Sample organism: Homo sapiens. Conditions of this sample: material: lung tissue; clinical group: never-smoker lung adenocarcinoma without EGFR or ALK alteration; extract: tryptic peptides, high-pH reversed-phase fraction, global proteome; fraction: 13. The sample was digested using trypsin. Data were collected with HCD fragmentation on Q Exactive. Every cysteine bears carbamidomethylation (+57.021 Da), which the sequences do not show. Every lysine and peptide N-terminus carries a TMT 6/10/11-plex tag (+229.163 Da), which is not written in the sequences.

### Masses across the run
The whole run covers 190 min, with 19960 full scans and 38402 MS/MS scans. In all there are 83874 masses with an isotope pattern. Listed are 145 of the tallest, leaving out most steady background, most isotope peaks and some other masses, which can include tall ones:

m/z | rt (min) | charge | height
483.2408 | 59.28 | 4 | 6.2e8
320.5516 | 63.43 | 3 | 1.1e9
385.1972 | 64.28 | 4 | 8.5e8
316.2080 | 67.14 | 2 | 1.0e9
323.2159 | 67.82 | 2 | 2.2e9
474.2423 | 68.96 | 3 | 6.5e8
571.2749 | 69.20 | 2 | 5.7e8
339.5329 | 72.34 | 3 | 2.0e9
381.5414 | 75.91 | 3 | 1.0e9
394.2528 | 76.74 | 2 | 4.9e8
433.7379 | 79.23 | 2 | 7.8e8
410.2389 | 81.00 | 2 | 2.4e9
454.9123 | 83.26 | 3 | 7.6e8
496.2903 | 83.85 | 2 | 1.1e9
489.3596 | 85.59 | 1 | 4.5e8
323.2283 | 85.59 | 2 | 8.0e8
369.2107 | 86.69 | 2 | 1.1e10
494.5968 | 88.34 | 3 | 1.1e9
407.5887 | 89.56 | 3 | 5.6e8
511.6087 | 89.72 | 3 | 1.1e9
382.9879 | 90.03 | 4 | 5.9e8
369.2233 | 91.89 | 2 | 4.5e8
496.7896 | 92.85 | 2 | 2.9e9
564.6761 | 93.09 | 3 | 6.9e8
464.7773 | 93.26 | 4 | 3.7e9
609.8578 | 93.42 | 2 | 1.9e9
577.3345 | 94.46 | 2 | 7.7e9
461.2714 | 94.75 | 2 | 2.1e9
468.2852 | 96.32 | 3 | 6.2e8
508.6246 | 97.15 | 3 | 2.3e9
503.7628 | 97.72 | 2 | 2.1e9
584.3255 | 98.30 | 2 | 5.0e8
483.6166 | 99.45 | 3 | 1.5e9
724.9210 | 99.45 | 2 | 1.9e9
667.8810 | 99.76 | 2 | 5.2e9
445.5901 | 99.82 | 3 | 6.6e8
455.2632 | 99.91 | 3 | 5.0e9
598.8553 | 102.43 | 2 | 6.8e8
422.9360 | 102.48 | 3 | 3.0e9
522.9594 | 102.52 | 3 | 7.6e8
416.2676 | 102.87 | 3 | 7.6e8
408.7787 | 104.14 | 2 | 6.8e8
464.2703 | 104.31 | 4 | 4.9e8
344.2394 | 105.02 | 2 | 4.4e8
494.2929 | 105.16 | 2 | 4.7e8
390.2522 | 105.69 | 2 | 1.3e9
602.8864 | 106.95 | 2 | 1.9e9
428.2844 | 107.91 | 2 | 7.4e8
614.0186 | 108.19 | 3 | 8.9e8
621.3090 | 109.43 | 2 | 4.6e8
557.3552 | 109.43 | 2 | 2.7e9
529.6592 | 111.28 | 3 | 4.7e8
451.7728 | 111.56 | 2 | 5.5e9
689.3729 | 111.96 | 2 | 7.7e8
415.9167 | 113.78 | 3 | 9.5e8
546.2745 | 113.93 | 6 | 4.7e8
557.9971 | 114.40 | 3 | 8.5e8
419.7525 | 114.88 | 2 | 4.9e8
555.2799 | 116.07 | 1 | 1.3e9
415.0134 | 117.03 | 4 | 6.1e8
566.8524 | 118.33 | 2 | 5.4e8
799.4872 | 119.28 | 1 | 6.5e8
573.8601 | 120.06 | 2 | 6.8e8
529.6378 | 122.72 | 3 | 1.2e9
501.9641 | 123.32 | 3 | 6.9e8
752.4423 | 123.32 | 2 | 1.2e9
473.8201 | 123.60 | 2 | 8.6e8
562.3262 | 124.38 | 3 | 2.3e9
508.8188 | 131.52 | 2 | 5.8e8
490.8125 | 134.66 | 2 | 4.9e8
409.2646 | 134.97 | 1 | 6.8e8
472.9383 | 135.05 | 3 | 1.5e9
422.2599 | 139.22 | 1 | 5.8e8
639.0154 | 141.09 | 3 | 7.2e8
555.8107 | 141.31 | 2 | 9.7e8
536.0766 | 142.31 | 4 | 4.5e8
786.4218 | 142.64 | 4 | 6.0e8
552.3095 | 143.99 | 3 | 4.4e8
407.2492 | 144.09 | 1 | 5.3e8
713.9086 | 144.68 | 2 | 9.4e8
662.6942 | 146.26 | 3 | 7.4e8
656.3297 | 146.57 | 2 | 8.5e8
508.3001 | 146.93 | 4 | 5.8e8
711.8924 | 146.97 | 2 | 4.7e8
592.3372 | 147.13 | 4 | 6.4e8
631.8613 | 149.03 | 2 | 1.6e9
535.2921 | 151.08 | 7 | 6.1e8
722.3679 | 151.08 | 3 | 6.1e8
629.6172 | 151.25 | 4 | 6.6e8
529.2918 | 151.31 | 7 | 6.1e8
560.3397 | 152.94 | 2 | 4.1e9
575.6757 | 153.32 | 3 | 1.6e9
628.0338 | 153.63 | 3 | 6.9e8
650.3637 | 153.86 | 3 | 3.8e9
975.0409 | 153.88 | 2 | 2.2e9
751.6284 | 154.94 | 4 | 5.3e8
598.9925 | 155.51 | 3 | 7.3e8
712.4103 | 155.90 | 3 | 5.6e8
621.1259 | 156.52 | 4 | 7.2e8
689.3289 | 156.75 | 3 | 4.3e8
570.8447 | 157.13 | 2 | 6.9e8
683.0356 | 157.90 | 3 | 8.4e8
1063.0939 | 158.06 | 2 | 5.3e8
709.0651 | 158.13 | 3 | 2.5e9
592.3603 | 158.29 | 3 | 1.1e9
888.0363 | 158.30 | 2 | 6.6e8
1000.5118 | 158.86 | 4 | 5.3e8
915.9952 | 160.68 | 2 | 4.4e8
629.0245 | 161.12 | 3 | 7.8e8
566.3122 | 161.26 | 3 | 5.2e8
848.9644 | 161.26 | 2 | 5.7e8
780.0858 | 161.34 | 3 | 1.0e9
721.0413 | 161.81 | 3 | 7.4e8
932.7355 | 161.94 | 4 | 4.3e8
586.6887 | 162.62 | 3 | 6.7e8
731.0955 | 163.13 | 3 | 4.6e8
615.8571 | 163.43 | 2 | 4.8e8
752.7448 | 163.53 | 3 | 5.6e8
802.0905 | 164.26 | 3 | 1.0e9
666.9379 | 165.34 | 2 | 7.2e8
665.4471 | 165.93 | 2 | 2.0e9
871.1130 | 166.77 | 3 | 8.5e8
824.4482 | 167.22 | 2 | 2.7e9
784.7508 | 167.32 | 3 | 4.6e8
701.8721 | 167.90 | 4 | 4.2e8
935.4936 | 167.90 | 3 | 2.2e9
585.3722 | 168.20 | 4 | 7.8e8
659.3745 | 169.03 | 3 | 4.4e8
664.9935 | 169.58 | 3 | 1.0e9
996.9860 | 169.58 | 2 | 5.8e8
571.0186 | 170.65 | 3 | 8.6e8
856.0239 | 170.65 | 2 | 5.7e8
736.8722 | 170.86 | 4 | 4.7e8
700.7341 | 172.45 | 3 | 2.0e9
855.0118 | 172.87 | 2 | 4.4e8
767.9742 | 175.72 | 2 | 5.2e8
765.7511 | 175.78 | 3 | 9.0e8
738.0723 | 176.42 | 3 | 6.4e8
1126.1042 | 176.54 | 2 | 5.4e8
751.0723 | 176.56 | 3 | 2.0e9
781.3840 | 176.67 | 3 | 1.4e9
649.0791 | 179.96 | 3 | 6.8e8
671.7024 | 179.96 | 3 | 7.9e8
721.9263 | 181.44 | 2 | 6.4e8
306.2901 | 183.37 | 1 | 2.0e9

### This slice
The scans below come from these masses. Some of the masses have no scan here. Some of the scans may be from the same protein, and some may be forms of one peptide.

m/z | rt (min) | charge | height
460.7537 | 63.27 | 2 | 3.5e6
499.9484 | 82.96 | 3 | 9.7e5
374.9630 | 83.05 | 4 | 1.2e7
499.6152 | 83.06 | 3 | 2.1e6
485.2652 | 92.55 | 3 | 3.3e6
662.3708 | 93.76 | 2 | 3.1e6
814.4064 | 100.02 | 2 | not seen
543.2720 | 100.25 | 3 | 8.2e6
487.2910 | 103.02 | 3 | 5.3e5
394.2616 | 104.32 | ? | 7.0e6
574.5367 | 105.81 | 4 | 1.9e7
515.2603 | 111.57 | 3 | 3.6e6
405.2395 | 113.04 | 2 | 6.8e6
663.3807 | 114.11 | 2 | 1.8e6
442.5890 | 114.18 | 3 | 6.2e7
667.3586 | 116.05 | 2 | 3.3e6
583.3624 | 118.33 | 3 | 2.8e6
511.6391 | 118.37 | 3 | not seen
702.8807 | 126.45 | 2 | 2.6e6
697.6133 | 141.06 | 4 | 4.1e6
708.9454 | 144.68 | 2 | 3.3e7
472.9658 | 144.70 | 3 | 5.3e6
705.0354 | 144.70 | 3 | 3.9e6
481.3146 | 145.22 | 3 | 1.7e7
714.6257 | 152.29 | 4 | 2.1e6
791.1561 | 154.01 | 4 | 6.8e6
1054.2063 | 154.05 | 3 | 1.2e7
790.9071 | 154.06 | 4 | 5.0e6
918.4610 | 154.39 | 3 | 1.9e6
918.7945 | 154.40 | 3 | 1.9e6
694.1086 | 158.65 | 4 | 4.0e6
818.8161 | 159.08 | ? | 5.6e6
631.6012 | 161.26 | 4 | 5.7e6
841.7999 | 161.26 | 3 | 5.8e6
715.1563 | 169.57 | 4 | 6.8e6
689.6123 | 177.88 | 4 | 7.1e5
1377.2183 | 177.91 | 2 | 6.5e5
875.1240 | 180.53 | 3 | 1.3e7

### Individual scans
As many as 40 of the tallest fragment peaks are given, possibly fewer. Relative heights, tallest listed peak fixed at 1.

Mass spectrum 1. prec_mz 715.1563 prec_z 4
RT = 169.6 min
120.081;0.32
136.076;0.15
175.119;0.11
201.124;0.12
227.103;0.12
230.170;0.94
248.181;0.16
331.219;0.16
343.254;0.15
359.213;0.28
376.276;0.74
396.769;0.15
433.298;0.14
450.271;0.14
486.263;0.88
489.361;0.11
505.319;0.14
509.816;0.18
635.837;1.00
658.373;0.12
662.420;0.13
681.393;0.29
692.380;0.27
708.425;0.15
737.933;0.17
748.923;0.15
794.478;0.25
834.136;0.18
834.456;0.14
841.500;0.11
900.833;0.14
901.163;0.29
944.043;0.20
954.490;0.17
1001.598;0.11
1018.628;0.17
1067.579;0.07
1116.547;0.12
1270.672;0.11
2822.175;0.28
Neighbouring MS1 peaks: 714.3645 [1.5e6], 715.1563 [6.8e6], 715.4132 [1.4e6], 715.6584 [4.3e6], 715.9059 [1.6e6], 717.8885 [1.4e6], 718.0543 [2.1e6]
Ion assignments:
376.276 y1+ +K
396.769 y4++ +LFR
1018.628 y6+ +PE
509.816 y6++
681.393 y9++ +TQN
737.933 y10++ +L
794.478 y11++ +L
944.043 y14++ +LAD
359.213 b1+ +E
486.263 b6++
1270.672 b9+ +LAD
635.837 b9++
692.380 b10++ +L
748.923 b11++ +L
662.420 y3-NH3+
1001.598 y6-NH3+
708.425 b4-NH3+
954.490 b6-NH3+
1067.579 b7-NH3+
331.219 a1+
227.103 internal PE
120.081 imm F
230.170 tag ion
Suggested sequence: EPLRMDLADLLTQNPELFRK
Probability correct: 90%
Source protein: Ubiquitin/ISG15-conjugating enzyme E2 L6 (UBE2L6, O14933)

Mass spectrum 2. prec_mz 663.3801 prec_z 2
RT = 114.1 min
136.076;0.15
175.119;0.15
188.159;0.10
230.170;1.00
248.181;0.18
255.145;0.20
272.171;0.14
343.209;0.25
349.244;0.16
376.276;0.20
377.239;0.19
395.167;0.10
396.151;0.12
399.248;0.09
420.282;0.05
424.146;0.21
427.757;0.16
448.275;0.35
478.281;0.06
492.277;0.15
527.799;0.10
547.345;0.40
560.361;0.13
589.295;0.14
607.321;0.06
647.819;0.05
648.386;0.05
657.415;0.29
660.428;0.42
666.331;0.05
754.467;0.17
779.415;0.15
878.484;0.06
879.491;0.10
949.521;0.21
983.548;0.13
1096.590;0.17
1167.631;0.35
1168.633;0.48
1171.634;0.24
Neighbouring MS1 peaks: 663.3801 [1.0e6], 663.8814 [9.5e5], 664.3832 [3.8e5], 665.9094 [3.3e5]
Ion assignments:
175.119 y1+ +R
272.171 y2+ +P
343.209 y3+ +A
666.331 y6+ +HGE
779.415 y7+ +L
878.484 y8+ +V
949.521 y9+ +A
377.239 b1+ +F
448.275 b2+ +A
547.345 b3+ +V
660.428 b4+ +L
399.248 b5++ +H
427.757 b6++ +G
983.548 b7+ +E
492.277 b7++
527.799 b8++ +A
255.145 y2-NH3+
349.244 a1+
420.282 a2+
395.167 internal HGEA
230.170 tag ion
Suggested sequence: FAVLHGEAPR
Probability correct: 99%
Source protein: Eukaryotic translation initiation factor 3 subunit B (EIF3B, P55884)

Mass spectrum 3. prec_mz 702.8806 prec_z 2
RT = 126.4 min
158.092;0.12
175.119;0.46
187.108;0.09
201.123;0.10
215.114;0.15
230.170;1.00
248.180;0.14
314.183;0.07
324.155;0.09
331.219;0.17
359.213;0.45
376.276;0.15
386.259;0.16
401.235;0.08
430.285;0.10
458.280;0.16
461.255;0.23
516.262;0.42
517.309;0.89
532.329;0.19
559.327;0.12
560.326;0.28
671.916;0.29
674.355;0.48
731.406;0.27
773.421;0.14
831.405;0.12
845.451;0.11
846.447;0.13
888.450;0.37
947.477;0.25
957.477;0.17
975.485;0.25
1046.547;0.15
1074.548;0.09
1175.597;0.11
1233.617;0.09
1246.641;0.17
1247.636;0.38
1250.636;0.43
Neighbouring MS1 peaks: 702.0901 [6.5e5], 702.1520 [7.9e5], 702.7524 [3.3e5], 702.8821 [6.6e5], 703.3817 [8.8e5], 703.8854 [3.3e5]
Ion assignments:
175.119 y1+ +R
517.309 y5+
731.406 y7+ +VD
947.477 y9+ +TD
1046.547 y10+ +V
359.213 b1+ +E
458.280 b2+ +V
559.327 b3+ +T
674.355 b4+ +D
773.421 b5+ +V
888.450 b6+ +D
975.485 b7+ +S
1074.548 b8+ +V
158.092 y1-NH3+
215.114 y2-NH3+
314.183 y3-NH3+
957.477 b7-H2O+
331.219 a1+
187.108 internal SV
201.123 internal VT
230.170 tag ion
Suggested sequence: EVTDVDSVVGR
Probability correct: 99%
Source protein: Dedicator of cytokinesis protein 8 (DOCK8, Q8NF50)

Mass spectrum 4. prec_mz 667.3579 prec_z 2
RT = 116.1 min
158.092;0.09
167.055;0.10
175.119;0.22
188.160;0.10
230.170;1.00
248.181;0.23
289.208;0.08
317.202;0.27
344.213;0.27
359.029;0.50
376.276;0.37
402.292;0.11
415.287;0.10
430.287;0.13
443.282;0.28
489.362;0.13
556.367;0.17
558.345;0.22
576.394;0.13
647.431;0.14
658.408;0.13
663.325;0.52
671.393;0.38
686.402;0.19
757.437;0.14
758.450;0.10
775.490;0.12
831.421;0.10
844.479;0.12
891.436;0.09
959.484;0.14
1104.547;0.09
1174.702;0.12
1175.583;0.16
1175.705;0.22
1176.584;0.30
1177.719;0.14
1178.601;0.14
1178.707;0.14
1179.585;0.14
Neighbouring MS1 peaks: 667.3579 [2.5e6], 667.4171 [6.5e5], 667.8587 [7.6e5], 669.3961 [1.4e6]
Ion assignments:
175.119 y1+ +R
663.325 y5+
891.436 y7+ +ID
344.213 b1+ +N
443.282 b2+ +V
556.367 b3+ +I
671.393 b4+ +D
831.421 b5+ +C
959.484 b6+ +Q
158.092 y1-NH3+
415.287 a2+
230.170 tag ion
Suggested sequence: NVIDCQLSR
Probability correct: 99%
Source protein: Rapamycin-insensitive companion of mTOR (RICTOR, Q6R327)

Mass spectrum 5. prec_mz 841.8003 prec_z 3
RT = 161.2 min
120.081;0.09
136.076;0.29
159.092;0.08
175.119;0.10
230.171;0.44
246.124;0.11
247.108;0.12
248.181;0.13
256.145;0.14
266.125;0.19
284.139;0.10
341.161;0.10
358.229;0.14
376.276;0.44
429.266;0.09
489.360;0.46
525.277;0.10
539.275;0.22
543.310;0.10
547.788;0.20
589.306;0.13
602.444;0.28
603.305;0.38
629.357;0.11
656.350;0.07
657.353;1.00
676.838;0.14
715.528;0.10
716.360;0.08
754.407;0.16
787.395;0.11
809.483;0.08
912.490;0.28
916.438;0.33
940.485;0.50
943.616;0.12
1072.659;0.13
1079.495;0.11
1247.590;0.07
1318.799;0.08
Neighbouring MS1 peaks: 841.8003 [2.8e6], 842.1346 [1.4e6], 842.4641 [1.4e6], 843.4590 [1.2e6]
Ion assignments:
376.276 y1+ +K
489.360 y2+ +L
602.444 y3+ +I
715.528 y4+ +L
943.616 y6+ +NN
1072.659 y7+ +E
1318.799 y9+ +FV
358.229 b1+ +Q
429.266 b2+ +A
543.310 b4+ +GG
657.353 b5+ +N
754.407 b6+ +P
940.485 b7+ +W
539.275 b8++ +H
603.305 b9++ +Q
676.838 b10++ +F
629.357 a5+
912.490 a7+
256.145 internal PW-CO
266.125 internal HQ
284.139 internal PW
120.081 imm F
159.092 imm W
230.171 tag ion
Suggested sequence: QAGGNPWHQFVENNLILK
Probability correct: 99%
Source protein: 3-phosphoinositide-dependent protein kinase 1 (PDPK1, O15530)

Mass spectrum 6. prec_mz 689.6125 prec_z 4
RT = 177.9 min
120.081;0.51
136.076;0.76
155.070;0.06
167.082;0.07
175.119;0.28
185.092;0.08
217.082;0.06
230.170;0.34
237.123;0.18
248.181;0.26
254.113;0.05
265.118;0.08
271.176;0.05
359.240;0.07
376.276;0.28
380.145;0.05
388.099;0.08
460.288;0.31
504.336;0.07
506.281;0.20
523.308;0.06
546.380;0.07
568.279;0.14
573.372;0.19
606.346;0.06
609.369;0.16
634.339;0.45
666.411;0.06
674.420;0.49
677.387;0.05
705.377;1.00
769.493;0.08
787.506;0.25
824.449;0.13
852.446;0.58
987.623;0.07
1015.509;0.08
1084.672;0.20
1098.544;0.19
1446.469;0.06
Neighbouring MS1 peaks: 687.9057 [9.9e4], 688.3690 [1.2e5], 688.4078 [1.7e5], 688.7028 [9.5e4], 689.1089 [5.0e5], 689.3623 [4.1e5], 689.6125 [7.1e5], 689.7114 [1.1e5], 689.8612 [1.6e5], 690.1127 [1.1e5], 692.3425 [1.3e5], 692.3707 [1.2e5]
Ion assignments:
175.119 y1+ +R
359.240 y3+ +AI
460.288 y4+ +T
573.372 y5+ +L
674.420 y6+ +T
787.506 y7+ +L
987.623 y9+ +SI
1084.672 y10+ +P
506.281 b2+ +FE
634.339 b3+ +Q
705.377 b4+ +A
852.446 b5+ +F
1015.509 b6+ +Y
271.176 y2-NH3+
769.493 y7-H2O+
1098.544 b7-H2O+
606.346 a3+
824.449 a5+
167.082 internal SP-H2O
185.092 internal SP
217.082 internal DT
237.123 internal YT-CO
265.118 internal YT
380.145 internal TYD
120.081 imm F
136.076 imm Y
230.170 tag ion
Suggested sequence: FEQAFYTYDTSSPSILTLTAIR picked at isotope +2
Probability correct: 99%
Source protein: BOS complex subunit NOMO1 (NOMO1, Q15155) (or a close relative)

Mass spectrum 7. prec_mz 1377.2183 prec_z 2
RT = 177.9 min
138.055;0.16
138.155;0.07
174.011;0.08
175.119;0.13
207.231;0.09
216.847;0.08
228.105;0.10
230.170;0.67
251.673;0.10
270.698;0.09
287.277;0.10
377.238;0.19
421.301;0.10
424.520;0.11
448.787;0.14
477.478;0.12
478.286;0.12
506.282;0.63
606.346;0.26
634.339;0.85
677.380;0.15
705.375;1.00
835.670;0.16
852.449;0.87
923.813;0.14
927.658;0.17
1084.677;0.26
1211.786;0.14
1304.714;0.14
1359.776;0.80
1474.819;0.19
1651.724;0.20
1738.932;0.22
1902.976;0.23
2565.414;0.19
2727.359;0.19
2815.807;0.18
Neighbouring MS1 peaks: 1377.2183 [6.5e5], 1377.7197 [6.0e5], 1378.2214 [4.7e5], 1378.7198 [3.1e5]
Ion assignments:
175.119 y1+ +R
1084.677 y10+
1359.776 y13+ +TSS
1474.819 y14+ +D
1738.932 y16+ +TY
377.238 b1+ +F
506.282 b2+ +E
634.339 b3+ +Q
705.375 b4+ +A
852.449 b5+ +F
1651.724 b12-H2O+
478.286 a2+
606.346 a3+
677.380 a4+
230.170 tag ion
Suggested sequence: FEQAFYTYDTSSPSILTLTAIR
Probability correct: 90%
Source protein: BOS complex subunit NOMO1 (NOMO1, Q15155) (or a close relative)

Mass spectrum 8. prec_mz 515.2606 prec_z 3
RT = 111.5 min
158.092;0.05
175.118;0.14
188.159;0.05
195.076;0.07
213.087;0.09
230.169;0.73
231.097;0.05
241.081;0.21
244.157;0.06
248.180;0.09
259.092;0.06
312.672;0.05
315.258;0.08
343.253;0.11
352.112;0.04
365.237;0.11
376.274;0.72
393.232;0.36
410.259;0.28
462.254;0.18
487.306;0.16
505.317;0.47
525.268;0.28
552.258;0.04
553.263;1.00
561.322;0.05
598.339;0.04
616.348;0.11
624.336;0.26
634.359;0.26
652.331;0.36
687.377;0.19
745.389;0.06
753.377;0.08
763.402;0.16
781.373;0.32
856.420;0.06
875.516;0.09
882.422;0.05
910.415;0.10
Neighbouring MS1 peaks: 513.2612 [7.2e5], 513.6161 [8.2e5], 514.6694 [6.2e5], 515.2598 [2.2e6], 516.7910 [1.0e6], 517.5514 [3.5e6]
Ion assignments:
376.274 y1+ +K
505.317 y2+ +E
634.359 y3+ +E
763.402 y4+ +E
393.232 b1+ +Y
553.263 b2+ +C
652.331 b3+ +V
781.373 b4+ +E
910.415 b5+ +E
487.306 y2-H2O+
244.157 y2-H2O++
616.348 y3-H2O+
745.389 y4-H2O+
365.237 a1+
525.268 a2+
624.336 a3+
753.377 a4+
882.422 a5+
231.097 internal EE-CO
241.081 internal EE-H2O
259.092 internal EE
230.169 tag ion
Suggested sequence: YCVEEEEK
Probability correct: 99%
Source protein: General transcription factor II-I (GTF2I, P78347)

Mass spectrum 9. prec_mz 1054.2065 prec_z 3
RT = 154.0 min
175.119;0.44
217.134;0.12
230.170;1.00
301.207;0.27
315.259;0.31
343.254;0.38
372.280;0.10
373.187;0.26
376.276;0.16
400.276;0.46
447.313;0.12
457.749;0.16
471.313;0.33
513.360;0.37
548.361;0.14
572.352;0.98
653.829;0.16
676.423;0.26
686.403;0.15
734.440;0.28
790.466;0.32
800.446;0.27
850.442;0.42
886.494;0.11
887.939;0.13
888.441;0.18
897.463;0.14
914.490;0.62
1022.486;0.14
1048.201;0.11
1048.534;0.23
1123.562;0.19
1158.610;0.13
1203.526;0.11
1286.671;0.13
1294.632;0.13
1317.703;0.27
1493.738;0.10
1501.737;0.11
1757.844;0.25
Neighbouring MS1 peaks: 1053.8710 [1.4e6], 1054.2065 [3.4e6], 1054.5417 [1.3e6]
Ion assignments:
175.119 y1+ +R
850.442 y7+
1022.486 y9+ +GD
653.829 y11++ +QR
887.939 y15++
1123.562 y19++
343.254 b1+ +I
471.313 b2+ +Q
686.403 b4+ +TN
800.446 b5+ +N
914.490 b6+ +N
1158.610 b8+ +PF
1286.671 b9+ +Q
1294.632 b20++
1757.844 y15-NH3+
897.463 b6-NH3+
315.259 a1+
886.494 a6+
1048.201 p-NH3+++
373.187 internal PFQ
230.170 tag ion
888.441 y15++ isotope
1048.534 p-NH3+++ isotope
Suggested sequence: IQTNNNPFQVPIEEQRGDYDLNAVR picked at isotope +1
Probability correct: 99%
Source protein: Transcription factor p65 (RELA, Q04206)

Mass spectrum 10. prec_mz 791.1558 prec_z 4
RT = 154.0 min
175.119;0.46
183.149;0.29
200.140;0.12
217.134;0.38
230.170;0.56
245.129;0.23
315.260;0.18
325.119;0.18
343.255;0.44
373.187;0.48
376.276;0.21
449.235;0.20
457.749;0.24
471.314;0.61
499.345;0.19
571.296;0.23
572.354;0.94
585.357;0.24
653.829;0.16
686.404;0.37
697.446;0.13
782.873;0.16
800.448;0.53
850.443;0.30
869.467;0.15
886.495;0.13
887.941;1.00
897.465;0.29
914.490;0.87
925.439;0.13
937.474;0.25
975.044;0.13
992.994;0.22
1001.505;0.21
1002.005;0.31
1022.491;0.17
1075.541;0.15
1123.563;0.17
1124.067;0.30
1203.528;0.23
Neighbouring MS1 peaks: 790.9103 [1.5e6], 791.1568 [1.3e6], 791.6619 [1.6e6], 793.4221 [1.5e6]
Ion assignments:
175.119 y1+ +R
850.443 y7+
1022.491 y9+ +GD
653.829 y11++ +QR
782.873 y13++ +EE
887.941 y15++ +PI
937.474 y16++ +V
1001.505 y17++ +Q
1123.563 y19++ +PF
343.255 b1+ +I
471.314 b2+ +Q
686.404 b4+ +TN
800.448 b5+ +N
914.490 b6+ +N
992.994 y17-NH3++
897.465 b6-NH3+
315.260 a1+
886.495 a6+
217.134 internal PF-CO
245.129 internal PF
373.187 internal PFQ
230.170 tag ion
1002.005 y17++ isotope
1124.067 y19++ isotope
Suggested sequence: IQTNNNPFQVPIEEQRGDYDLNAVR picked at isotope +2
Probability correct: 98%
Source protein: Transcription factor p65 (RELA, Q04206)

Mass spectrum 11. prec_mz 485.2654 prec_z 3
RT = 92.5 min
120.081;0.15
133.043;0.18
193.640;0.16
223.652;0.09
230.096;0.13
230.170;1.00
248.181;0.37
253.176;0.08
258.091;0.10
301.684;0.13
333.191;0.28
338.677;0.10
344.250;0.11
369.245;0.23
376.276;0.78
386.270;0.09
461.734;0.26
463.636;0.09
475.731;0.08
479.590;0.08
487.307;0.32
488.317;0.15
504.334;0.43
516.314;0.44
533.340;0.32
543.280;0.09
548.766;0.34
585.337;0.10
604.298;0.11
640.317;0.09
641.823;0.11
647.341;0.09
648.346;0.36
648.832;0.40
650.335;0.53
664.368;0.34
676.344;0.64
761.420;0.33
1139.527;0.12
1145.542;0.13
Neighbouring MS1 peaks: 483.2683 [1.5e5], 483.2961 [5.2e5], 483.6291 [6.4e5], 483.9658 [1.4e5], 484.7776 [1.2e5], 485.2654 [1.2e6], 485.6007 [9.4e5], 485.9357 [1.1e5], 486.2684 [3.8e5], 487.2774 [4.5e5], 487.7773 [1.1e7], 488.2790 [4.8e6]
Ion assignments:
376.276 y1+ +K
504.334 y2+ +Q
664.368 y3+ +C
761.420 y4+ +P
386.270 b1+ +R
193.640 b1++
533.340 b2+ +F
475.731 b5++ +CPC
487.307 y2-NH3+
647.341 y3-NH3+
516.314 b2-NH3+
676.344 b3-NH3+
338.677 b3-NH3++
479.590 p-NH3+++
230.096 internal CP-CO
258.091 internal CP
120.081 imm F
133.043 imm C(cam)
230.170 tag ion
Suggested sequence: RFCPCQK
Probability correct: 99%
Source protein: NF-X1-type zinc finger protein NFXL1 (NFXL1, Q6ZNB6)

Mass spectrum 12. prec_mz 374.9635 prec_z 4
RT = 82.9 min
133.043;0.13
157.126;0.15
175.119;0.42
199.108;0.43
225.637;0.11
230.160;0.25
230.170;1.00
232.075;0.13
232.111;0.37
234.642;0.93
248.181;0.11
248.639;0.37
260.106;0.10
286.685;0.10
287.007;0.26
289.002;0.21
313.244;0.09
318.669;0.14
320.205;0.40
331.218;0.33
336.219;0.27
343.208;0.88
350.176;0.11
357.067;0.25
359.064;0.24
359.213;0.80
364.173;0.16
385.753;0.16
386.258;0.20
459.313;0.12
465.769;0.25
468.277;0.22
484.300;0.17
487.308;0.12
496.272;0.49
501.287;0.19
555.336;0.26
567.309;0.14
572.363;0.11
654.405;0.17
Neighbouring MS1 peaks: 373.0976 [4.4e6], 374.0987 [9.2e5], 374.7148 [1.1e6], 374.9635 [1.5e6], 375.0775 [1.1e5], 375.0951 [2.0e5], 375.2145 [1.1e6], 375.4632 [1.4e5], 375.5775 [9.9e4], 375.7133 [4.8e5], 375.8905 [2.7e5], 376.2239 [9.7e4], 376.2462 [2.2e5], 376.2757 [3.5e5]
Ion assignments:
175.119 y1+ +R
331.218 y2+ +R
572.363 y5+ +AGL
286.685 y5++
336.219 y6++ +V
385.753 y7++ +V
465.769 y8++ +C
501.287 y9++ +A
359.213 b1+ +E
496.272 b2+ +H
248.639 b2++
567.309 b3+ +A
364.173 b4++ +C
484.300 y4-NH3+
555.336 y5-NH3+
654.405 y6-NH3+
468.277 a2+
232.075 internal AC
232.111 internal CV-CO
260.106 internal CV
133.043 imm C(cam)
230.170 tag ion
Suggested sequence: EHACVVAGLRR
Probability correct: 99%
Source protein: Prostamide/prostaglandin F synthase (PRXL2B, Q8TBF2)

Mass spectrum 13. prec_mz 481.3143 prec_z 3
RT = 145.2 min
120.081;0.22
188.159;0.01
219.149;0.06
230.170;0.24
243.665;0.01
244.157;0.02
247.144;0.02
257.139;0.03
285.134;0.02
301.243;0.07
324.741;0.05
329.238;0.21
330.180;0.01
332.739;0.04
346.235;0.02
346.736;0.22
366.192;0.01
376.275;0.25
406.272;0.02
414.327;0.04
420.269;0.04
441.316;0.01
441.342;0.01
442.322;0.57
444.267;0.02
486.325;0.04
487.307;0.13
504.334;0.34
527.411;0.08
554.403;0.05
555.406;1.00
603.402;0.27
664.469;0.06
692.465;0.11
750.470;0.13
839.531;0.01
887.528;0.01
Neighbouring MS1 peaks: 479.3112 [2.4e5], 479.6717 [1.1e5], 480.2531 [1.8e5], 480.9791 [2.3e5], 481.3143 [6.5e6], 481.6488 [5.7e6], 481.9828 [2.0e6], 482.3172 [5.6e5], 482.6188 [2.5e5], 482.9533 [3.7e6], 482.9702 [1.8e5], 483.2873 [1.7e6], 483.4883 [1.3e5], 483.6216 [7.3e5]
Ion assignments:
376.275 y1+ +K
504.334 y2+ +Q
603.402 y3+ +V
750.470 y4+ +F
887.528 y5+ +H
444.267 y5++
329.238 b1+ +V
442.322 b2+ +L
555.406 b3+ +L
692.465 b4+ +H
346.736 b4++
839.531 b5+ +F
420.269 b5++
486.325 y2-H2O+
487.307 y2-NH3+
244.157 y2-NH3++
301.243 a1+
414.327 a2+
527.411 a3+
664.469 a4+
219.149 internal FV-CO
247.144 internal FV
257.139 internal HF-CO
285.134 internal HF
120.081 imm F
230.170 tag ion
Suggested sequence: VLLHFVQK
Probability correct: 99%
Source protein: Prostamide/prostaglandin F synthase (PRXL2B, Q8TBF2)

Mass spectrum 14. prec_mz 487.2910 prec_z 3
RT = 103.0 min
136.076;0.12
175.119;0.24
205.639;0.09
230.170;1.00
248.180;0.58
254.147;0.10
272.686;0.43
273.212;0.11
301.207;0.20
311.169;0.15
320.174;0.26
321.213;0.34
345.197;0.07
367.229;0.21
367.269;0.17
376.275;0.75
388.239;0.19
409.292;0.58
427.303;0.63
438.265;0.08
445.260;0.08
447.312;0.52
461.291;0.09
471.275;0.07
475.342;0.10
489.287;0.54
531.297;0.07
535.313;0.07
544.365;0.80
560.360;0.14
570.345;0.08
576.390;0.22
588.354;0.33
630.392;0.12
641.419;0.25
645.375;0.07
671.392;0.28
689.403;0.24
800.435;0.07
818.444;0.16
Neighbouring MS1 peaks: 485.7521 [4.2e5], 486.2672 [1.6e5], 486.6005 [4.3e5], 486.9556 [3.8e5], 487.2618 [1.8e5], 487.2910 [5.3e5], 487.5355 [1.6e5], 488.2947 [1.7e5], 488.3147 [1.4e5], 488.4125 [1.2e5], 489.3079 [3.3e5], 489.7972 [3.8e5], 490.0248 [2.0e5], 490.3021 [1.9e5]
Ion assignments:
376.275 y1+ +K
475.342 y2+ +V
576.390 y3+ +T
301.207 b1+ +A
438.265 b2+ +H
320.174 b4++ +SN
254.147 b3-H2O++
311.169 b4-H2O++
273.212 a1+
230.170 tag ion
Suggested sequence: AHSNMLTVK picked at isotope +1
Probability correct: 99%
Source protein: Autophagy-related protein 2 homolog B (ATG2B, Q96BY7)

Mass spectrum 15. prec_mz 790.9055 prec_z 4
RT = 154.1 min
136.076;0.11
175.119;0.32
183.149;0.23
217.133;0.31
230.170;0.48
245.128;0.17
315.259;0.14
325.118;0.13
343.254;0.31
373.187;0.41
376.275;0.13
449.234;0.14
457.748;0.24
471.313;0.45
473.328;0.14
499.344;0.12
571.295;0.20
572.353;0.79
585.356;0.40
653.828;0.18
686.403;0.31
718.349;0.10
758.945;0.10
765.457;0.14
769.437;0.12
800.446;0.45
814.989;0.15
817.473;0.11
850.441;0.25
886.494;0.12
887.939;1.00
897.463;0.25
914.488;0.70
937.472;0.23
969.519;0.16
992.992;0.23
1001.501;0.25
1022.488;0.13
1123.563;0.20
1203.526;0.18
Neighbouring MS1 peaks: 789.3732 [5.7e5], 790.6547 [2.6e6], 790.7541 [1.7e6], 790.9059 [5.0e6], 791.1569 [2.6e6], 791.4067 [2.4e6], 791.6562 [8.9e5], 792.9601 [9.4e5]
Ion assignments:
175.119 y1+ +R
850.441 y7+
1022.488 y9+ +GD
653.828 y11++ +QR
718.349 y12++ +E
887.939 y15++ +PIE
937.472 y16++ +V
1001.501 y17++ +Q
1123.563 y19++ +PF
343.254 b1+ +I
471.313 b2+ +Q
686.403 b4+ +TN
800.446 b5+ +N
914.488 b6+ +N
992.992 y17-NH3++
897.463 b6-NH3+
315.259 a1+
886.494 a6+
217.133 internal PF-CO
245.128 internal PF
373.187 internal PFQ
136.076 imm Y
230.170 tag ion
Suggested sequence: IQTNNNPFQVPIEEQRGDYDLNAVR picked at isotope +1
Probability correct: 98%
Source protein: Transcription factor p65 (RELA, Q04206)

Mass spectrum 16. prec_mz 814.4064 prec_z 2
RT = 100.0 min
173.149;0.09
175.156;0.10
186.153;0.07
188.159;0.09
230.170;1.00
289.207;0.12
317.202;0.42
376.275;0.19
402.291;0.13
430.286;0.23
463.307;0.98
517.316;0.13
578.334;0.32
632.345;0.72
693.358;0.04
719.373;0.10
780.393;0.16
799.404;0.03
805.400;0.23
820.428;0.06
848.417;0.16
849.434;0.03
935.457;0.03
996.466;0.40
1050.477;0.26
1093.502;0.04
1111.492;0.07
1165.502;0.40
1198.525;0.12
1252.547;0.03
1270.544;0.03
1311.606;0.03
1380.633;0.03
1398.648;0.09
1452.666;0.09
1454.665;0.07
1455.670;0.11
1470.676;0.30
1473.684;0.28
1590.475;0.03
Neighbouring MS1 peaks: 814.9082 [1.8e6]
Ion assignments:
376.275 y1+ +K
463.307 y2+ +S
578.334 y3+ +D
693.358 y4+ +D
780.393 y5+ +S
996.466 y7+ +SE
1111.492 y8+ +D
1198.525 y9+ +S
1311.606 y10+ +L
317.202 b1+ +S
430.286 b2+ +L
517.316 b3+ +S
632.345 b4+ +D
719.373 b5+ +S
848.417 b6+ +E
935.457 b7+ +S
1050.477 b8+ +D
1165.502 b9+ +D
1252.547 b10+ +S
289.207 a1+
402.291 a2+
820.428 a6+
805.400 p-H2O++
230.170 tag ion
Suggested sequence: SLSDSESDDSK
Probability correct: 99%
Source protein: Chromobox protein homolog 3 (CBX3, Q13185)

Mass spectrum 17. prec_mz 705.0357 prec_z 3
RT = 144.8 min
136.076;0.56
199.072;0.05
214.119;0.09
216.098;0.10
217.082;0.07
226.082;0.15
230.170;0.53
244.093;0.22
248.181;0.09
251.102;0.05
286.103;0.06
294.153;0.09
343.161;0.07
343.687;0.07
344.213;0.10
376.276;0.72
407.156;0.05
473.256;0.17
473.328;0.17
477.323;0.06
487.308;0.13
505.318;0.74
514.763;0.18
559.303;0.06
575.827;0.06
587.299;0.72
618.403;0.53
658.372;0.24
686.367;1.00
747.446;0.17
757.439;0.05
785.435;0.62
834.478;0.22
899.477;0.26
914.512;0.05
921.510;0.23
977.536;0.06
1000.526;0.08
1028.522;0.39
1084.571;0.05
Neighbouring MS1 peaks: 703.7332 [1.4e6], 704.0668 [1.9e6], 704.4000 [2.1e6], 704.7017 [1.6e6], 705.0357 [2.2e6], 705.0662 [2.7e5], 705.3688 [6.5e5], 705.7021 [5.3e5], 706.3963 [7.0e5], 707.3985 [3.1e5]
Ion assignments: nothing assigned
Suggested sequence: no peptide assigned

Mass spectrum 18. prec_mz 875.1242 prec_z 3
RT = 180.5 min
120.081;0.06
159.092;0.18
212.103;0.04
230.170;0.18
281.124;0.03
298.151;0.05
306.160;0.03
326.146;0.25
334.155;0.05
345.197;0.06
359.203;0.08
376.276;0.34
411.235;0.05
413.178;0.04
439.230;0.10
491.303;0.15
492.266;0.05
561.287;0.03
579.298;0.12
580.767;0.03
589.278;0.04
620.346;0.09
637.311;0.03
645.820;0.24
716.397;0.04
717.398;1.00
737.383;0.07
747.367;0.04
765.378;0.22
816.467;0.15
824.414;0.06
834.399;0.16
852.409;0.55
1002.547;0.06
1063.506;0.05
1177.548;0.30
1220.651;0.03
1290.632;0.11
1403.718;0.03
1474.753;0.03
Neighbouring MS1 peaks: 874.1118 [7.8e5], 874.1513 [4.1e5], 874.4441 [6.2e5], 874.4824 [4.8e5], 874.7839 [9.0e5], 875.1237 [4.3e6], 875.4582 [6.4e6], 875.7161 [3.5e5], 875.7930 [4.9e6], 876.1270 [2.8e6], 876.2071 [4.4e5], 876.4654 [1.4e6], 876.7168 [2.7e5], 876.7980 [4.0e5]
Ion assignments:
376.276 y1+ +K
491.303 y2+ +D
620.346 y3+ +E
717.398 y4+ +P
359.203 y4++
816.467 y5+ +V
1002.547 y6+ +W
1220.651 y8+ +AF
345.197 b1+ +D
492.266 b2+ +F
579.298 b3+ +S
765.378 b4+ +W
852.409 b5+ +S
1063.506 b8+ +PGG
1177.548 b9+ +N
1290.632 b10+ +I
1403.718 b11+ +I
1474.753 b12+ +A
561.287 b3-H2O+
747.367 b4-H2O+
834.399 b5-H2O+
737.383 a4+
824.414 a5+
212.103 internal PGG
306.160 internal FW-CO
326.146 internal PGGN
334.155 internal FW
439.230 internal PGGNI
120.081 imm F
159.092 imm W
230.170 tag ion
Suggested sequence: DFSWSPGGNIIAFWVPEDK
Probability correct: 99%
Source protein: Eukaryotic translation initiation factor 3 subunit B (EIF3B, P55884)

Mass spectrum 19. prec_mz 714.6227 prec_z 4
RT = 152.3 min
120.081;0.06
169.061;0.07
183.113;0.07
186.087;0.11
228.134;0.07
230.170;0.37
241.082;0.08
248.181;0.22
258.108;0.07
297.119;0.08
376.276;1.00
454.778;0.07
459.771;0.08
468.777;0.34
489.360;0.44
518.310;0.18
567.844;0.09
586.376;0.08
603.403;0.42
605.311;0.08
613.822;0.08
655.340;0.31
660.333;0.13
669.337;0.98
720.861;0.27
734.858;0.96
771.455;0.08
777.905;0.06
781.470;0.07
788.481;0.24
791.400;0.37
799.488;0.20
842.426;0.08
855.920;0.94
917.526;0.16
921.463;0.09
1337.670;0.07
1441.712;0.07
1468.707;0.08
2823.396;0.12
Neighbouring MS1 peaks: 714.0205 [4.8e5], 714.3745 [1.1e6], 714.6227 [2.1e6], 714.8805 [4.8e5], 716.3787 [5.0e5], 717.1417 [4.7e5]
Ion assignments:
376.276 y1+ +K
489.360 y2+ +L
603.403 y3+ +N
788.481 y5+ +GQ
917.526 y6+ +E
605.311 b8++
1337.670 b9+ +Q
669.337 b9++
1468.707 b10+ +M
734.858 b10++
791.400 b11++ +I
855.920 b12++ +E
586.376 y3-NH3+
771.455 y5-NH3+
921.463 b5-NH3+
660.333 b9-H2O++
186.087 internal GQ
228.134 internal VQ
258.108 internal QE
120.081 imm F
230.170 tag ion
Suggested sequence: EFRFEPSSQMIEVQEGQNLK picked at isotope +1
Probability correct: 60%
Other contenders: EFRFEPSSQMIEVQ[Deamidated]EGQNLK (confidence 35%)
The 1 Da shift has two readings: isotope or deamidation.
Source protein: BOS complex subunit NOMO1 (NOMO1, Q15155) (or a close relative)

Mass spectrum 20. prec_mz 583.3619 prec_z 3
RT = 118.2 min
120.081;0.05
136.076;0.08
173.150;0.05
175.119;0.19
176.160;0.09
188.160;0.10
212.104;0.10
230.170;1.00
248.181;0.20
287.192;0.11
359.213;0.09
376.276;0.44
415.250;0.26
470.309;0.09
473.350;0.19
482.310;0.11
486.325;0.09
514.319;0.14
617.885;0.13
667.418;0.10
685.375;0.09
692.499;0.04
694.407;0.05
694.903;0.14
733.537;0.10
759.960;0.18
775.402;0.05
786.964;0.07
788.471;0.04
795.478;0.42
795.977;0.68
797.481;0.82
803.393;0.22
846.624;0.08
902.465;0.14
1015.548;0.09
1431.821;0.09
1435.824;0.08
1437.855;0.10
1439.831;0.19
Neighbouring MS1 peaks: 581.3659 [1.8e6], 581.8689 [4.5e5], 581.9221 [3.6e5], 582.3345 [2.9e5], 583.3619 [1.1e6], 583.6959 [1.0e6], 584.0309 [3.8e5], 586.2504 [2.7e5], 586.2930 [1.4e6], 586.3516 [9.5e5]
Ion assignments:
376.276 y1+ +K
733.537 y2+ +K
846.624 y3+ +L
473.350 y4++ +V
617.885 y6++ +CE
667.418 y7++ +V
287.192 b1+ +G
415.250 b2+ +Q
514.319 b3+ +V
803.393 b5+ +CE
902.465 b6+ +V
1015.548 b7+ +L
486.325 a3+
775.402 a5+
230.170 tag ion
Suggested sequence: GQVCEVLKK
Probability correct: 99%
Source protein: Unconventional myosin-If (MYO1F, O00160)

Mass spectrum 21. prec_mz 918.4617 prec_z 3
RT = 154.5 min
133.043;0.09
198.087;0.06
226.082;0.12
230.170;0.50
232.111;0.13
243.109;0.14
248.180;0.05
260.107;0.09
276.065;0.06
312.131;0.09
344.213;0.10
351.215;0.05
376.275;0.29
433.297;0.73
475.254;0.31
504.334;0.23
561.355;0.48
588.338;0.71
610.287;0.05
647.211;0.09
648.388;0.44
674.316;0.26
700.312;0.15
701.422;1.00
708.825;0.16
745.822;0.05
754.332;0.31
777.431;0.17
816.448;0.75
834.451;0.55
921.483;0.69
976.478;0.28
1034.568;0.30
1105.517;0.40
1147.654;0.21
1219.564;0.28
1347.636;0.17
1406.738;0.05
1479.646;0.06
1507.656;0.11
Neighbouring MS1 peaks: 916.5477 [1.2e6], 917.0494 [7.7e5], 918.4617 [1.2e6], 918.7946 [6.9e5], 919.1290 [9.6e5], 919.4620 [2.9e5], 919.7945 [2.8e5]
Ion assignments:
376.275 y1+ +K
433.297 y2+ +G
504.334 y3+ +A
561.355 y4+ +G
648.388 y5+ +S
777.431 y6+ +E
834.451 y7+ +G
921.483 y8+ +S
1034.568 y9+ +I
1147.654 y10+ +I
344.213 b1+ +N
475.254 b2+ +M
588.338 b3+ +L
701.422 b4+ +I
816.448 b5+ +D
976.478 b6+ +C
1105.517 b7+ +E
1219.564 b8+ +N
1507.656 b10+ +QC
232.111 internal CV-CO
243.109 internal NQ
260.107 internal CV
276.065 internal DC
133.043 imm C(cam)
230.170 tag ion
Suggested sequence: NMLIDCENQCVIISGESGAGK
Probability correct: 99%
Source protein: Unconventional myosin-If (MYO1F, O00160)

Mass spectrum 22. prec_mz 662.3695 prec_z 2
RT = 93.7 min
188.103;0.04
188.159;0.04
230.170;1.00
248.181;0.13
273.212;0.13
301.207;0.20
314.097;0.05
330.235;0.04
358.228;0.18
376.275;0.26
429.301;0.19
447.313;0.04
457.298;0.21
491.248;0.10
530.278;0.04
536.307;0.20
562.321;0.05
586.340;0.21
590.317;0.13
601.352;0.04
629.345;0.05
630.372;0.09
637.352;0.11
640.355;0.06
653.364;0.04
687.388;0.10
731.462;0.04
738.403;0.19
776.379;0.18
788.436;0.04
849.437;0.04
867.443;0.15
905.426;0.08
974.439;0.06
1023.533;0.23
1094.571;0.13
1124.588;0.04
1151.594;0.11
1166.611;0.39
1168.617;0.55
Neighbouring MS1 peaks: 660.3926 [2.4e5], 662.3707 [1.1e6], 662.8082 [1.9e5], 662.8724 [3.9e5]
Ion assignments:
376.275 y1+ +K
536.307 y2+ +C
637.352 y3+ +T
738.403 y4+ +T
867.443 y5+ +E
1023.533 y7+ +GV
301.207 b1+ +A
358.228 b2+ +G
457.298 b3+ +V
586.340 b4+ +E
687.388 b5+ +T
788.436 b6+ +T
849.437 y5-H2O+
273.212 a1+
330.235 a2+
429.301 a3+
653.364 p-H2O++
230.170 tag ion
Suggested sequence: AGVETTCK
Probability correct: 99%
Source protein: Protein Wnt-9a (WNT9A, O14904)

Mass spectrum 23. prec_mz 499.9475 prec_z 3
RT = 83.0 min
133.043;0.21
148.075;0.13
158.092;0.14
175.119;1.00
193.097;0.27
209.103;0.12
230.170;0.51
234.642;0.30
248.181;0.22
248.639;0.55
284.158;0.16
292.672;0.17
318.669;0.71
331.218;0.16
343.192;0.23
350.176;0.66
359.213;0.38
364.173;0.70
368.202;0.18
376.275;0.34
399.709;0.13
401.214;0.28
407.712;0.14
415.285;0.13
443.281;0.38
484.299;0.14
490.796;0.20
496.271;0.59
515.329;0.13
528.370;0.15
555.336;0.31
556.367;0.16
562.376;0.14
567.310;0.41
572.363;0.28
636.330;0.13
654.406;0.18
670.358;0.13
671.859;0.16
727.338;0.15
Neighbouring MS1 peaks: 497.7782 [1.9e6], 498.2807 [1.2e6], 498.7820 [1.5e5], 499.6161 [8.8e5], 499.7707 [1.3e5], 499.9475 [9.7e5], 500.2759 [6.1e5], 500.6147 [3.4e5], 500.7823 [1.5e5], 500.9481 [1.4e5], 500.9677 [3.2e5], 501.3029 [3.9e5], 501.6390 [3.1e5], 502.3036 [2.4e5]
Ion assignments:
175.119 y1+ +R
331.218 y2+ +R
572.363 y5+ +AGL
359.213 b1+ +E
496.271 b2+ +H
248.639 b2++
567.310 b3+ +A
284.158 b3++
727.338 b4+ +C
364.173 b4++
158.092 y1-NH3+
484.299 y4-NH3+
555.336 y5-NH3+
654.406 y6-NH3+
209.103 internal HA
133.043 imm C(cam)
230.170 tag ion
Suggested sequence: EHACVVAGLRR picked at isotope +1
Probability correct: 99%
Source protein: Prostamide/prostaglandin F synthase (PRXL2B, Q8TBF2)

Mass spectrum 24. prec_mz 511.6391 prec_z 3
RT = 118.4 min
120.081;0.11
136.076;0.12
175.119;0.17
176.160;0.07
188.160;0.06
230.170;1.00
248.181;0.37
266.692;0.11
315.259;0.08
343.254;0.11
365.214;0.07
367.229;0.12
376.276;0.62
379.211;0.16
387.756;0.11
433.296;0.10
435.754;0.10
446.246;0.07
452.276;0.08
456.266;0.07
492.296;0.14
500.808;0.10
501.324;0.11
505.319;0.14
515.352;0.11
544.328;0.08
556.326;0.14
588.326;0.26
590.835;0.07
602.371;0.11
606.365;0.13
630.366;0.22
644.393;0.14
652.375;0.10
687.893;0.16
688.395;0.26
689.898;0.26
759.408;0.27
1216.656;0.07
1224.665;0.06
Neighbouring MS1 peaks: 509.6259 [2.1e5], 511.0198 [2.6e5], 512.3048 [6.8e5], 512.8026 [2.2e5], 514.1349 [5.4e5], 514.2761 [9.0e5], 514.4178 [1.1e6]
Ion assignments:
376.276 y1+ +K
266.692 y2++ +R
387.756 y4++ +LE
452.276 y5++ +E
343.254 b1+ +L
501.324 b3+ +SA
630.366 b4+ +E
759.408 b5+ +E
515.352 y2-NH3+
644.393 y3-NH3+
315.259 a1+
602.371 a4+
230.170 tag ion
Suggested sequence: LSAEELERK
Probability correct: 99%
Source protein: Pre-mRNA-splicing factor CWC25 homolog (CWC25, Q9NXE8)

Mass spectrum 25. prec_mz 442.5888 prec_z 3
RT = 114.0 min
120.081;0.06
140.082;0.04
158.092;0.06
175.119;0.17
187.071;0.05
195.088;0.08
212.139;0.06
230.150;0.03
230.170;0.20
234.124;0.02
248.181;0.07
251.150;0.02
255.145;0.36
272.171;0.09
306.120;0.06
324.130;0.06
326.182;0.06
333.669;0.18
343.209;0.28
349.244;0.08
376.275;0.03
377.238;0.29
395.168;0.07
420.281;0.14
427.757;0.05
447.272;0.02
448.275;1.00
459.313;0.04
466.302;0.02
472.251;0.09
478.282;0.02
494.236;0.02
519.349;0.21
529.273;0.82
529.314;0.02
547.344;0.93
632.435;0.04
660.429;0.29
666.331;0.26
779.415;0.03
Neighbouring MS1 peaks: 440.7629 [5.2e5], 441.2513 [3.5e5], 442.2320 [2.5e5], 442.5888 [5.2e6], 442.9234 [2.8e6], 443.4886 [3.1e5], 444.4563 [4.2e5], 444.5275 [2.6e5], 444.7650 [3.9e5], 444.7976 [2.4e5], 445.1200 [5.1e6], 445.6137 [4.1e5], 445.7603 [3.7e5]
Same neutral mass as scan 2, in a different charge state and at about the same time. Shared peaks include scan 2's b3+, b4+, b6++, y1+, y2+, y3+, y6+ and y7+.
Ion assignments:
175.119 y1+ +R
272.171 y2+ +P
343.209 y3+ +A
472.251 y4+ +E
529.273 y5+ +G
666.331 y6+ +H
333.669 y6++
779.415 y7+ +L
377.238 b1+ +F
448.275 b2+ +A
547.344 b3+ +V
660.429 b4+ +L
427.757 b6++ +HG
158.092 y1-NH3+
255.145 y2-NH3+
326.182 y3-NH3+
349.244 a1+
420.281 a2+
519.349 a3+
632.435 a4+
187.071 internal GE
195.088 internal HG
251.150 internal LH
306.120 internal HGE-H2O
324.130 internal HGE
395.168 internal HGEA
120.081 imm F
230.170 tag ion
Suggested sequence: FAVLHGEAPR
Probability correct: 99%
Source protein: Eukaryotic translation initiation factor 3 subunit B (EIF3B, P55884)

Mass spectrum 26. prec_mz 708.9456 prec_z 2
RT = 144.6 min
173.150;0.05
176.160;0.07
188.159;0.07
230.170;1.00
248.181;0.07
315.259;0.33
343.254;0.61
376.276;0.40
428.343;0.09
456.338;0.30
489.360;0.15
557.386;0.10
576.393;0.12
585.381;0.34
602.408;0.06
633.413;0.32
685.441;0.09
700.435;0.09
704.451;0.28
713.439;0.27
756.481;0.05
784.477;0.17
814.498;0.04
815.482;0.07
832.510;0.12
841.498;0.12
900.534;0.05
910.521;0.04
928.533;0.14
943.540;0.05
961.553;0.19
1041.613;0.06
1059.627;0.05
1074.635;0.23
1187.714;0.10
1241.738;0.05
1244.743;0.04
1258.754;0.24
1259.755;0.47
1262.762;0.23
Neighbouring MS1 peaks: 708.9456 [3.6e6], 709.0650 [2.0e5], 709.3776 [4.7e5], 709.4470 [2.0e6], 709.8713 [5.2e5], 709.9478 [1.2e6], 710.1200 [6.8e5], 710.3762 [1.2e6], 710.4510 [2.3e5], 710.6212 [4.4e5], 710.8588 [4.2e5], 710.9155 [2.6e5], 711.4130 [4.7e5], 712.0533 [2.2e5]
Ion assignments:
376.276 y1+ +K
489.360 y2+ +L
576.393 y3+ +S
633.413 y4+ +G
704.451 y5+ +A
832.510 y6+ +Q
961.553 y7+ +E
1074.635 y8+ +L
343.254 b1+ +L
456.338 b2+ +L
585.381 b3+ +E
713.439 b4+ +Q
784.477 b5+ +A
841.498 b6+ +G
928.533 b7+ +S
1041.613 b8+ +L
814.498 y6-H2O+
815.482 y6-NH3+
943.540 y7-H2O+
910.521 b7-H2O+
315.259 a1+
428.343 a2+
557.386 a3+
685.441 a4+
756.481 a5+
900.534 a7+
700.435 p-NH3++
230.170 tag ion
Suggested sequence: LLEQAGSLK
Probability correct: 99%
Source protein: Lambda-crystallin homolog (CRYL1, Q9Y2S2)

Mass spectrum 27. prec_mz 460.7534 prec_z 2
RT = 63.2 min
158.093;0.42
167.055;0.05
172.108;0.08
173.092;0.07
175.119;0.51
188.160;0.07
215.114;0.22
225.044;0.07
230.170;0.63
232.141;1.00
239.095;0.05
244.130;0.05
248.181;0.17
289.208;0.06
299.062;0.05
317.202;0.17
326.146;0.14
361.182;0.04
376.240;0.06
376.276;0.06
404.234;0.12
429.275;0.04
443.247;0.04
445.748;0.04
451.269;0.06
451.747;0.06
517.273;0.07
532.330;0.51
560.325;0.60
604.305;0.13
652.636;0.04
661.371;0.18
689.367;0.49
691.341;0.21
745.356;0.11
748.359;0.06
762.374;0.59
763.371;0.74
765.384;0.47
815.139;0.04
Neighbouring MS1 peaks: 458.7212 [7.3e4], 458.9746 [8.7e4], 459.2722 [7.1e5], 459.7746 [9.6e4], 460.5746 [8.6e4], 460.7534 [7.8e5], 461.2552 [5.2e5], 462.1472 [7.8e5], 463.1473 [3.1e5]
Ion assignments:
175.119 y1+ +R
232.141 y2+ +G
361.182 y3+ +E
517.273 y5+ +GV
604.305 y6+ +S
317.202 b1+ +S
404.234 b2+ +S
560.325 b4+ +GV
689.367 b5+ +E
158.093 y1-NH3+
215.114 y2-NH3+
443.247 b3-H2O+
289.208 a1+
376.240 a2+
532.330 a4+
661.371 a5+
451.747 p-H2O++
244.130 internal SGV
230.170 tag ion
Suggested sequence: SSGVEGR
Probability correct: 95%
Source protein: Hexokinase-2 (HK2, P52789) (or a close relative)

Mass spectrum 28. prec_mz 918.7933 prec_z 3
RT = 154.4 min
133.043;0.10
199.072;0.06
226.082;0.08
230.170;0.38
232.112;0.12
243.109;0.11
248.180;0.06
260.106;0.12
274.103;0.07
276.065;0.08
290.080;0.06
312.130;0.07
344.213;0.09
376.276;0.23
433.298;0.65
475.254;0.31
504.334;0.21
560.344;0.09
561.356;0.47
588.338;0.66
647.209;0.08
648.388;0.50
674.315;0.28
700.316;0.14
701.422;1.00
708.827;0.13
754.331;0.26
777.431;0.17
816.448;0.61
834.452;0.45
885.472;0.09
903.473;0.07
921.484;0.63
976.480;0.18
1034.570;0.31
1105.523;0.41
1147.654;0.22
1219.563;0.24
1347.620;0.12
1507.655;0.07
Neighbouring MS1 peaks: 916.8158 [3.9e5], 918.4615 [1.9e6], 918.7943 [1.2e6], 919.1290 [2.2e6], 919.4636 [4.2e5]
Ion assignments:
376.276 y1+ +K
433.298 y2+ +G
504.334 y3+ +A
561.356 y4+ +G
648.388 y5+ +S
777.431 y6+ +E
834.452 y7+ +G
921.484 y8+ +S
1034.570 y9+ +I
1147.654 y10+ +I
344.213 b1+ +N
475.254 b2+ +M
588.338 b3+ +L
701.422 b4+ +I
816.448 b5+ +D
976.480 b6+ +C
1105.523 b7+ +E
1219.563 b8+ +N
1347.620 b9+ +Q
1507.655 b10+ +C
903.473 y8-H2O+
560.344 a3+
232.112 internal CV-CO
243.109 internal NQ
260.106 internal CV
274.103 internal SGE
276.065 internal DC
290.080 internal CE
133.043 imm C(cam)
230.170 tag ion
Suggested sequence: NMLIDCENQCVIISGESGAGK picked at isotope +1
Probability correct: 99%
Source protein: Unconventional myosin-If (MYO1F, O00160)

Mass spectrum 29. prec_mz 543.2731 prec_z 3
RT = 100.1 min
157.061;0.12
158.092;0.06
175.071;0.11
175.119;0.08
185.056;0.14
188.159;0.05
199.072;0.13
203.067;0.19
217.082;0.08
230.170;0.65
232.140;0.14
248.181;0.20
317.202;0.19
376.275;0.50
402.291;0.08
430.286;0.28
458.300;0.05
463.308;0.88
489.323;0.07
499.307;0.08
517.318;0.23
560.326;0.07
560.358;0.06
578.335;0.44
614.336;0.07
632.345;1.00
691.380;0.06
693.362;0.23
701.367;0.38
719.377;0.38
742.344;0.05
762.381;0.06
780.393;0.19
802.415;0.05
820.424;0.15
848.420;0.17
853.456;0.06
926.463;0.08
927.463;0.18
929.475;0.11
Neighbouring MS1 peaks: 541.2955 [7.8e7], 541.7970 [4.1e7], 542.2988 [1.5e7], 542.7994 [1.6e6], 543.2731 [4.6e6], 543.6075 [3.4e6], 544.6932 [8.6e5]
The same neutral mass as scan 16, at another charge and at about the same time. Shared peaks include that scan's b4+, b5+, b6+, y1+, y2+, y3+, y4+ and y5+.
Ion assignments:
376.275 y1+ +K
463.308 y2+ +S
578.335 y3+ +D
693.362 y4+ +D
780.393 y5+ +S
317.202 b1+ +S
430.286 b2+ +L
517.318 b3+ +S
632.345 b4+ +D
719.377 b5+ +S
848.420 b6+ +E
560.326 y3-H2O+
762.381 y5-H2O+
499.307 b3-H2O+
614.336 b4-H2O+
701.367 b5-H2O+
402.291 a2+
489.323 a3+
691.380 a5+
820.424 a6+
175.071 internal SD-CO
185.056 internal SD-H2O
199.072 internal SE-H2O
203.067 internal SD
217.082 internal SE
230.170 tag ion
Suggested sequence: SLSDSESDDSK
Probability correct: 99%
Source protein: Chromobox protein homolog 3 (CBX3, Q13185)

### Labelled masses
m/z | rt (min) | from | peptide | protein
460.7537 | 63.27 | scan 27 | SSGVEGR | HK2 (or a close relative)
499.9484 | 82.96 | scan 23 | EHACVVAGLRR picked at isotope +1 | PRXL2B
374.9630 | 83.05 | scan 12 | EHACVVAGLRR | PRXL2B
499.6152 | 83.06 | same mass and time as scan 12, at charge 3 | EHACVVAGLRR | PRXL2B
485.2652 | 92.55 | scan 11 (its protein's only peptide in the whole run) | RFCPCQK | NFXL1 (rests on one peptide)
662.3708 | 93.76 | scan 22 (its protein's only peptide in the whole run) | AGVETTCK | WNT9A (rests on one peptide)
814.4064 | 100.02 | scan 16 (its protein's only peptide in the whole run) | SLSDSESDDSK | CBX3 (rests on one peptide)
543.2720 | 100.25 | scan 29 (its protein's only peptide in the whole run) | SLSDSESDDSK | CBX3 (rests on one peptide)
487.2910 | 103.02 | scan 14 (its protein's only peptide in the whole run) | AHSNMLTVK picked at isotope +1 | ATG2B (rests on one peptide)
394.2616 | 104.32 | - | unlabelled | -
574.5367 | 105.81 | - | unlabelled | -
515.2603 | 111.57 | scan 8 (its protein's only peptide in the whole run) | YCVEEEEK | GTF2I (rests on one peptide)
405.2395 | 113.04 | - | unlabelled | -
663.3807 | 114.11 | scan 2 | FAVLHGEAPR | EIF3B
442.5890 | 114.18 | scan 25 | FAVLHGEAPR | EIF3B
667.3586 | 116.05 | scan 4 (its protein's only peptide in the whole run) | NVIDCQLSR | RICTOR (rests on one peptide)
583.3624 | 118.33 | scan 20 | GQVCEVLKK | MYO1F
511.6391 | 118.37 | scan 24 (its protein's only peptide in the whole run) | LSAEELERK | CWC25 (rests on one peptide)
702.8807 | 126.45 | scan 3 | EVTDVDSVVGR | DOCK8
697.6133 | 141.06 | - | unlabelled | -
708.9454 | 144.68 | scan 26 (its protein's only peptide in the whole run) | LLEQAGSLK | CRYL1 (rests on one peptide)
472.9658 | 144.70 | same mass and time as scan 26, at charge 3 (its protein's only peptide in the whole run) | LLEQAGSLK | CRYL1 (rests on one peptide)
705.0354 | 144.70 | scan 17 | unlabelled | -
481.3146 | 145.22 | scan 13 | VLLHFVQK | PRXL2B
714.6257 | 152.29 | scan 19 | EFRFEPSSQMIEVQEGQNLK picked at isotope +1 (uncertain) | NOMO1 (or a close relative)
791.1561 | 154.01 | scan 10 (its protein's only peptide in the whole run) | IQTNNNPFQVPIEEQRGDYDLNAVR picked at isotope +2 | RELA (rests on one peptide)
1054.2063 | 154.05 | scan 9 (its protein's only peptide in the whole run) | IQTNNNPFQVPIEEQRGDYDLNAVR picked at isotope +1 | RELA (rests on one peptide)
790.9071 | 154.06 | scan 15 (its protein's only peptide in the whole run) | IQTNNNPFQVPIEEQRGDYDLNAVR picked at isotope +1 | RELA (rests on one peptide)
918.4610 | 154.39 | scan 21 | NMLIDCENQCVIISGESGAGK | MYO1F
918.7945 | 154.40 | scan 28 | NMLIDCENQCVIISGESGAGK picked at isotope +1 | MYO1F
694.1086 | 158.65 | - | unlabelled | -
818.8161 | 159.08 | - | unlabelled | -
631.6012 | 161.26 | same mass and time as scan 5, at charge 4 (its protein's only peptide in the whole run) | QAGGNPWHQFVENNLILK | PDPK1 (rests on one peptide)
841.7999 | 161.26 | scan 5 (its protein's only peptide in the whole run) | QAGGNPWHQFVENNLILK | PDPK1 (rests on one peptide)
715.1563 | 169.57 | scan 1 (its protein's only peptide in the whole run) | EPLRMDLADLLTQNPELFRK | UBE2L6 (rests on one peptide)
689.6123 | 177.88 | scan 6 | FEQAFYTYDTSSPSILTLTAIR picked at isotope +2 | NOMO1 (or a close relative)
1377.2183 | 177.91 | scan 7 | FEQAFYTYDTSSPSILTLTAIR | NOMO1 (or a close relative)
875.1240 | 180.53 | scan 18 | DFSWSPGGNIIAFWVPEDK | EIF3B

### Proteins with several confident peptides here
- Scans 2, 18 and 25: 2 peptides of Eukaryotic translation initiation factor 3 subunit B (EIF3B, P55884). These scans cover residues 469-487 and 577-586 of its 814 residues.
- Scans 6, 7 and 19: 2 peptides of BOS complex subunit NOMO1 (NOMO1, Q15155). These scans cover residues 644-665 and 932-951 of its 1222 residues. Each could also come from a close relative.
- Scans 12, 13 and 23: 2 peptides of Prostamide/prostaglandin F synthase (PRXL2B, Q8TBF2). These scans cover residues 31-41 and 158-165 of its 198 residues.
- Scans 20, 21 and 28: 2 peptides of Unconventional myosin-If (MYO1F, O00160). These scans cover residues 96-116 and 804-812 of its 1098 residues.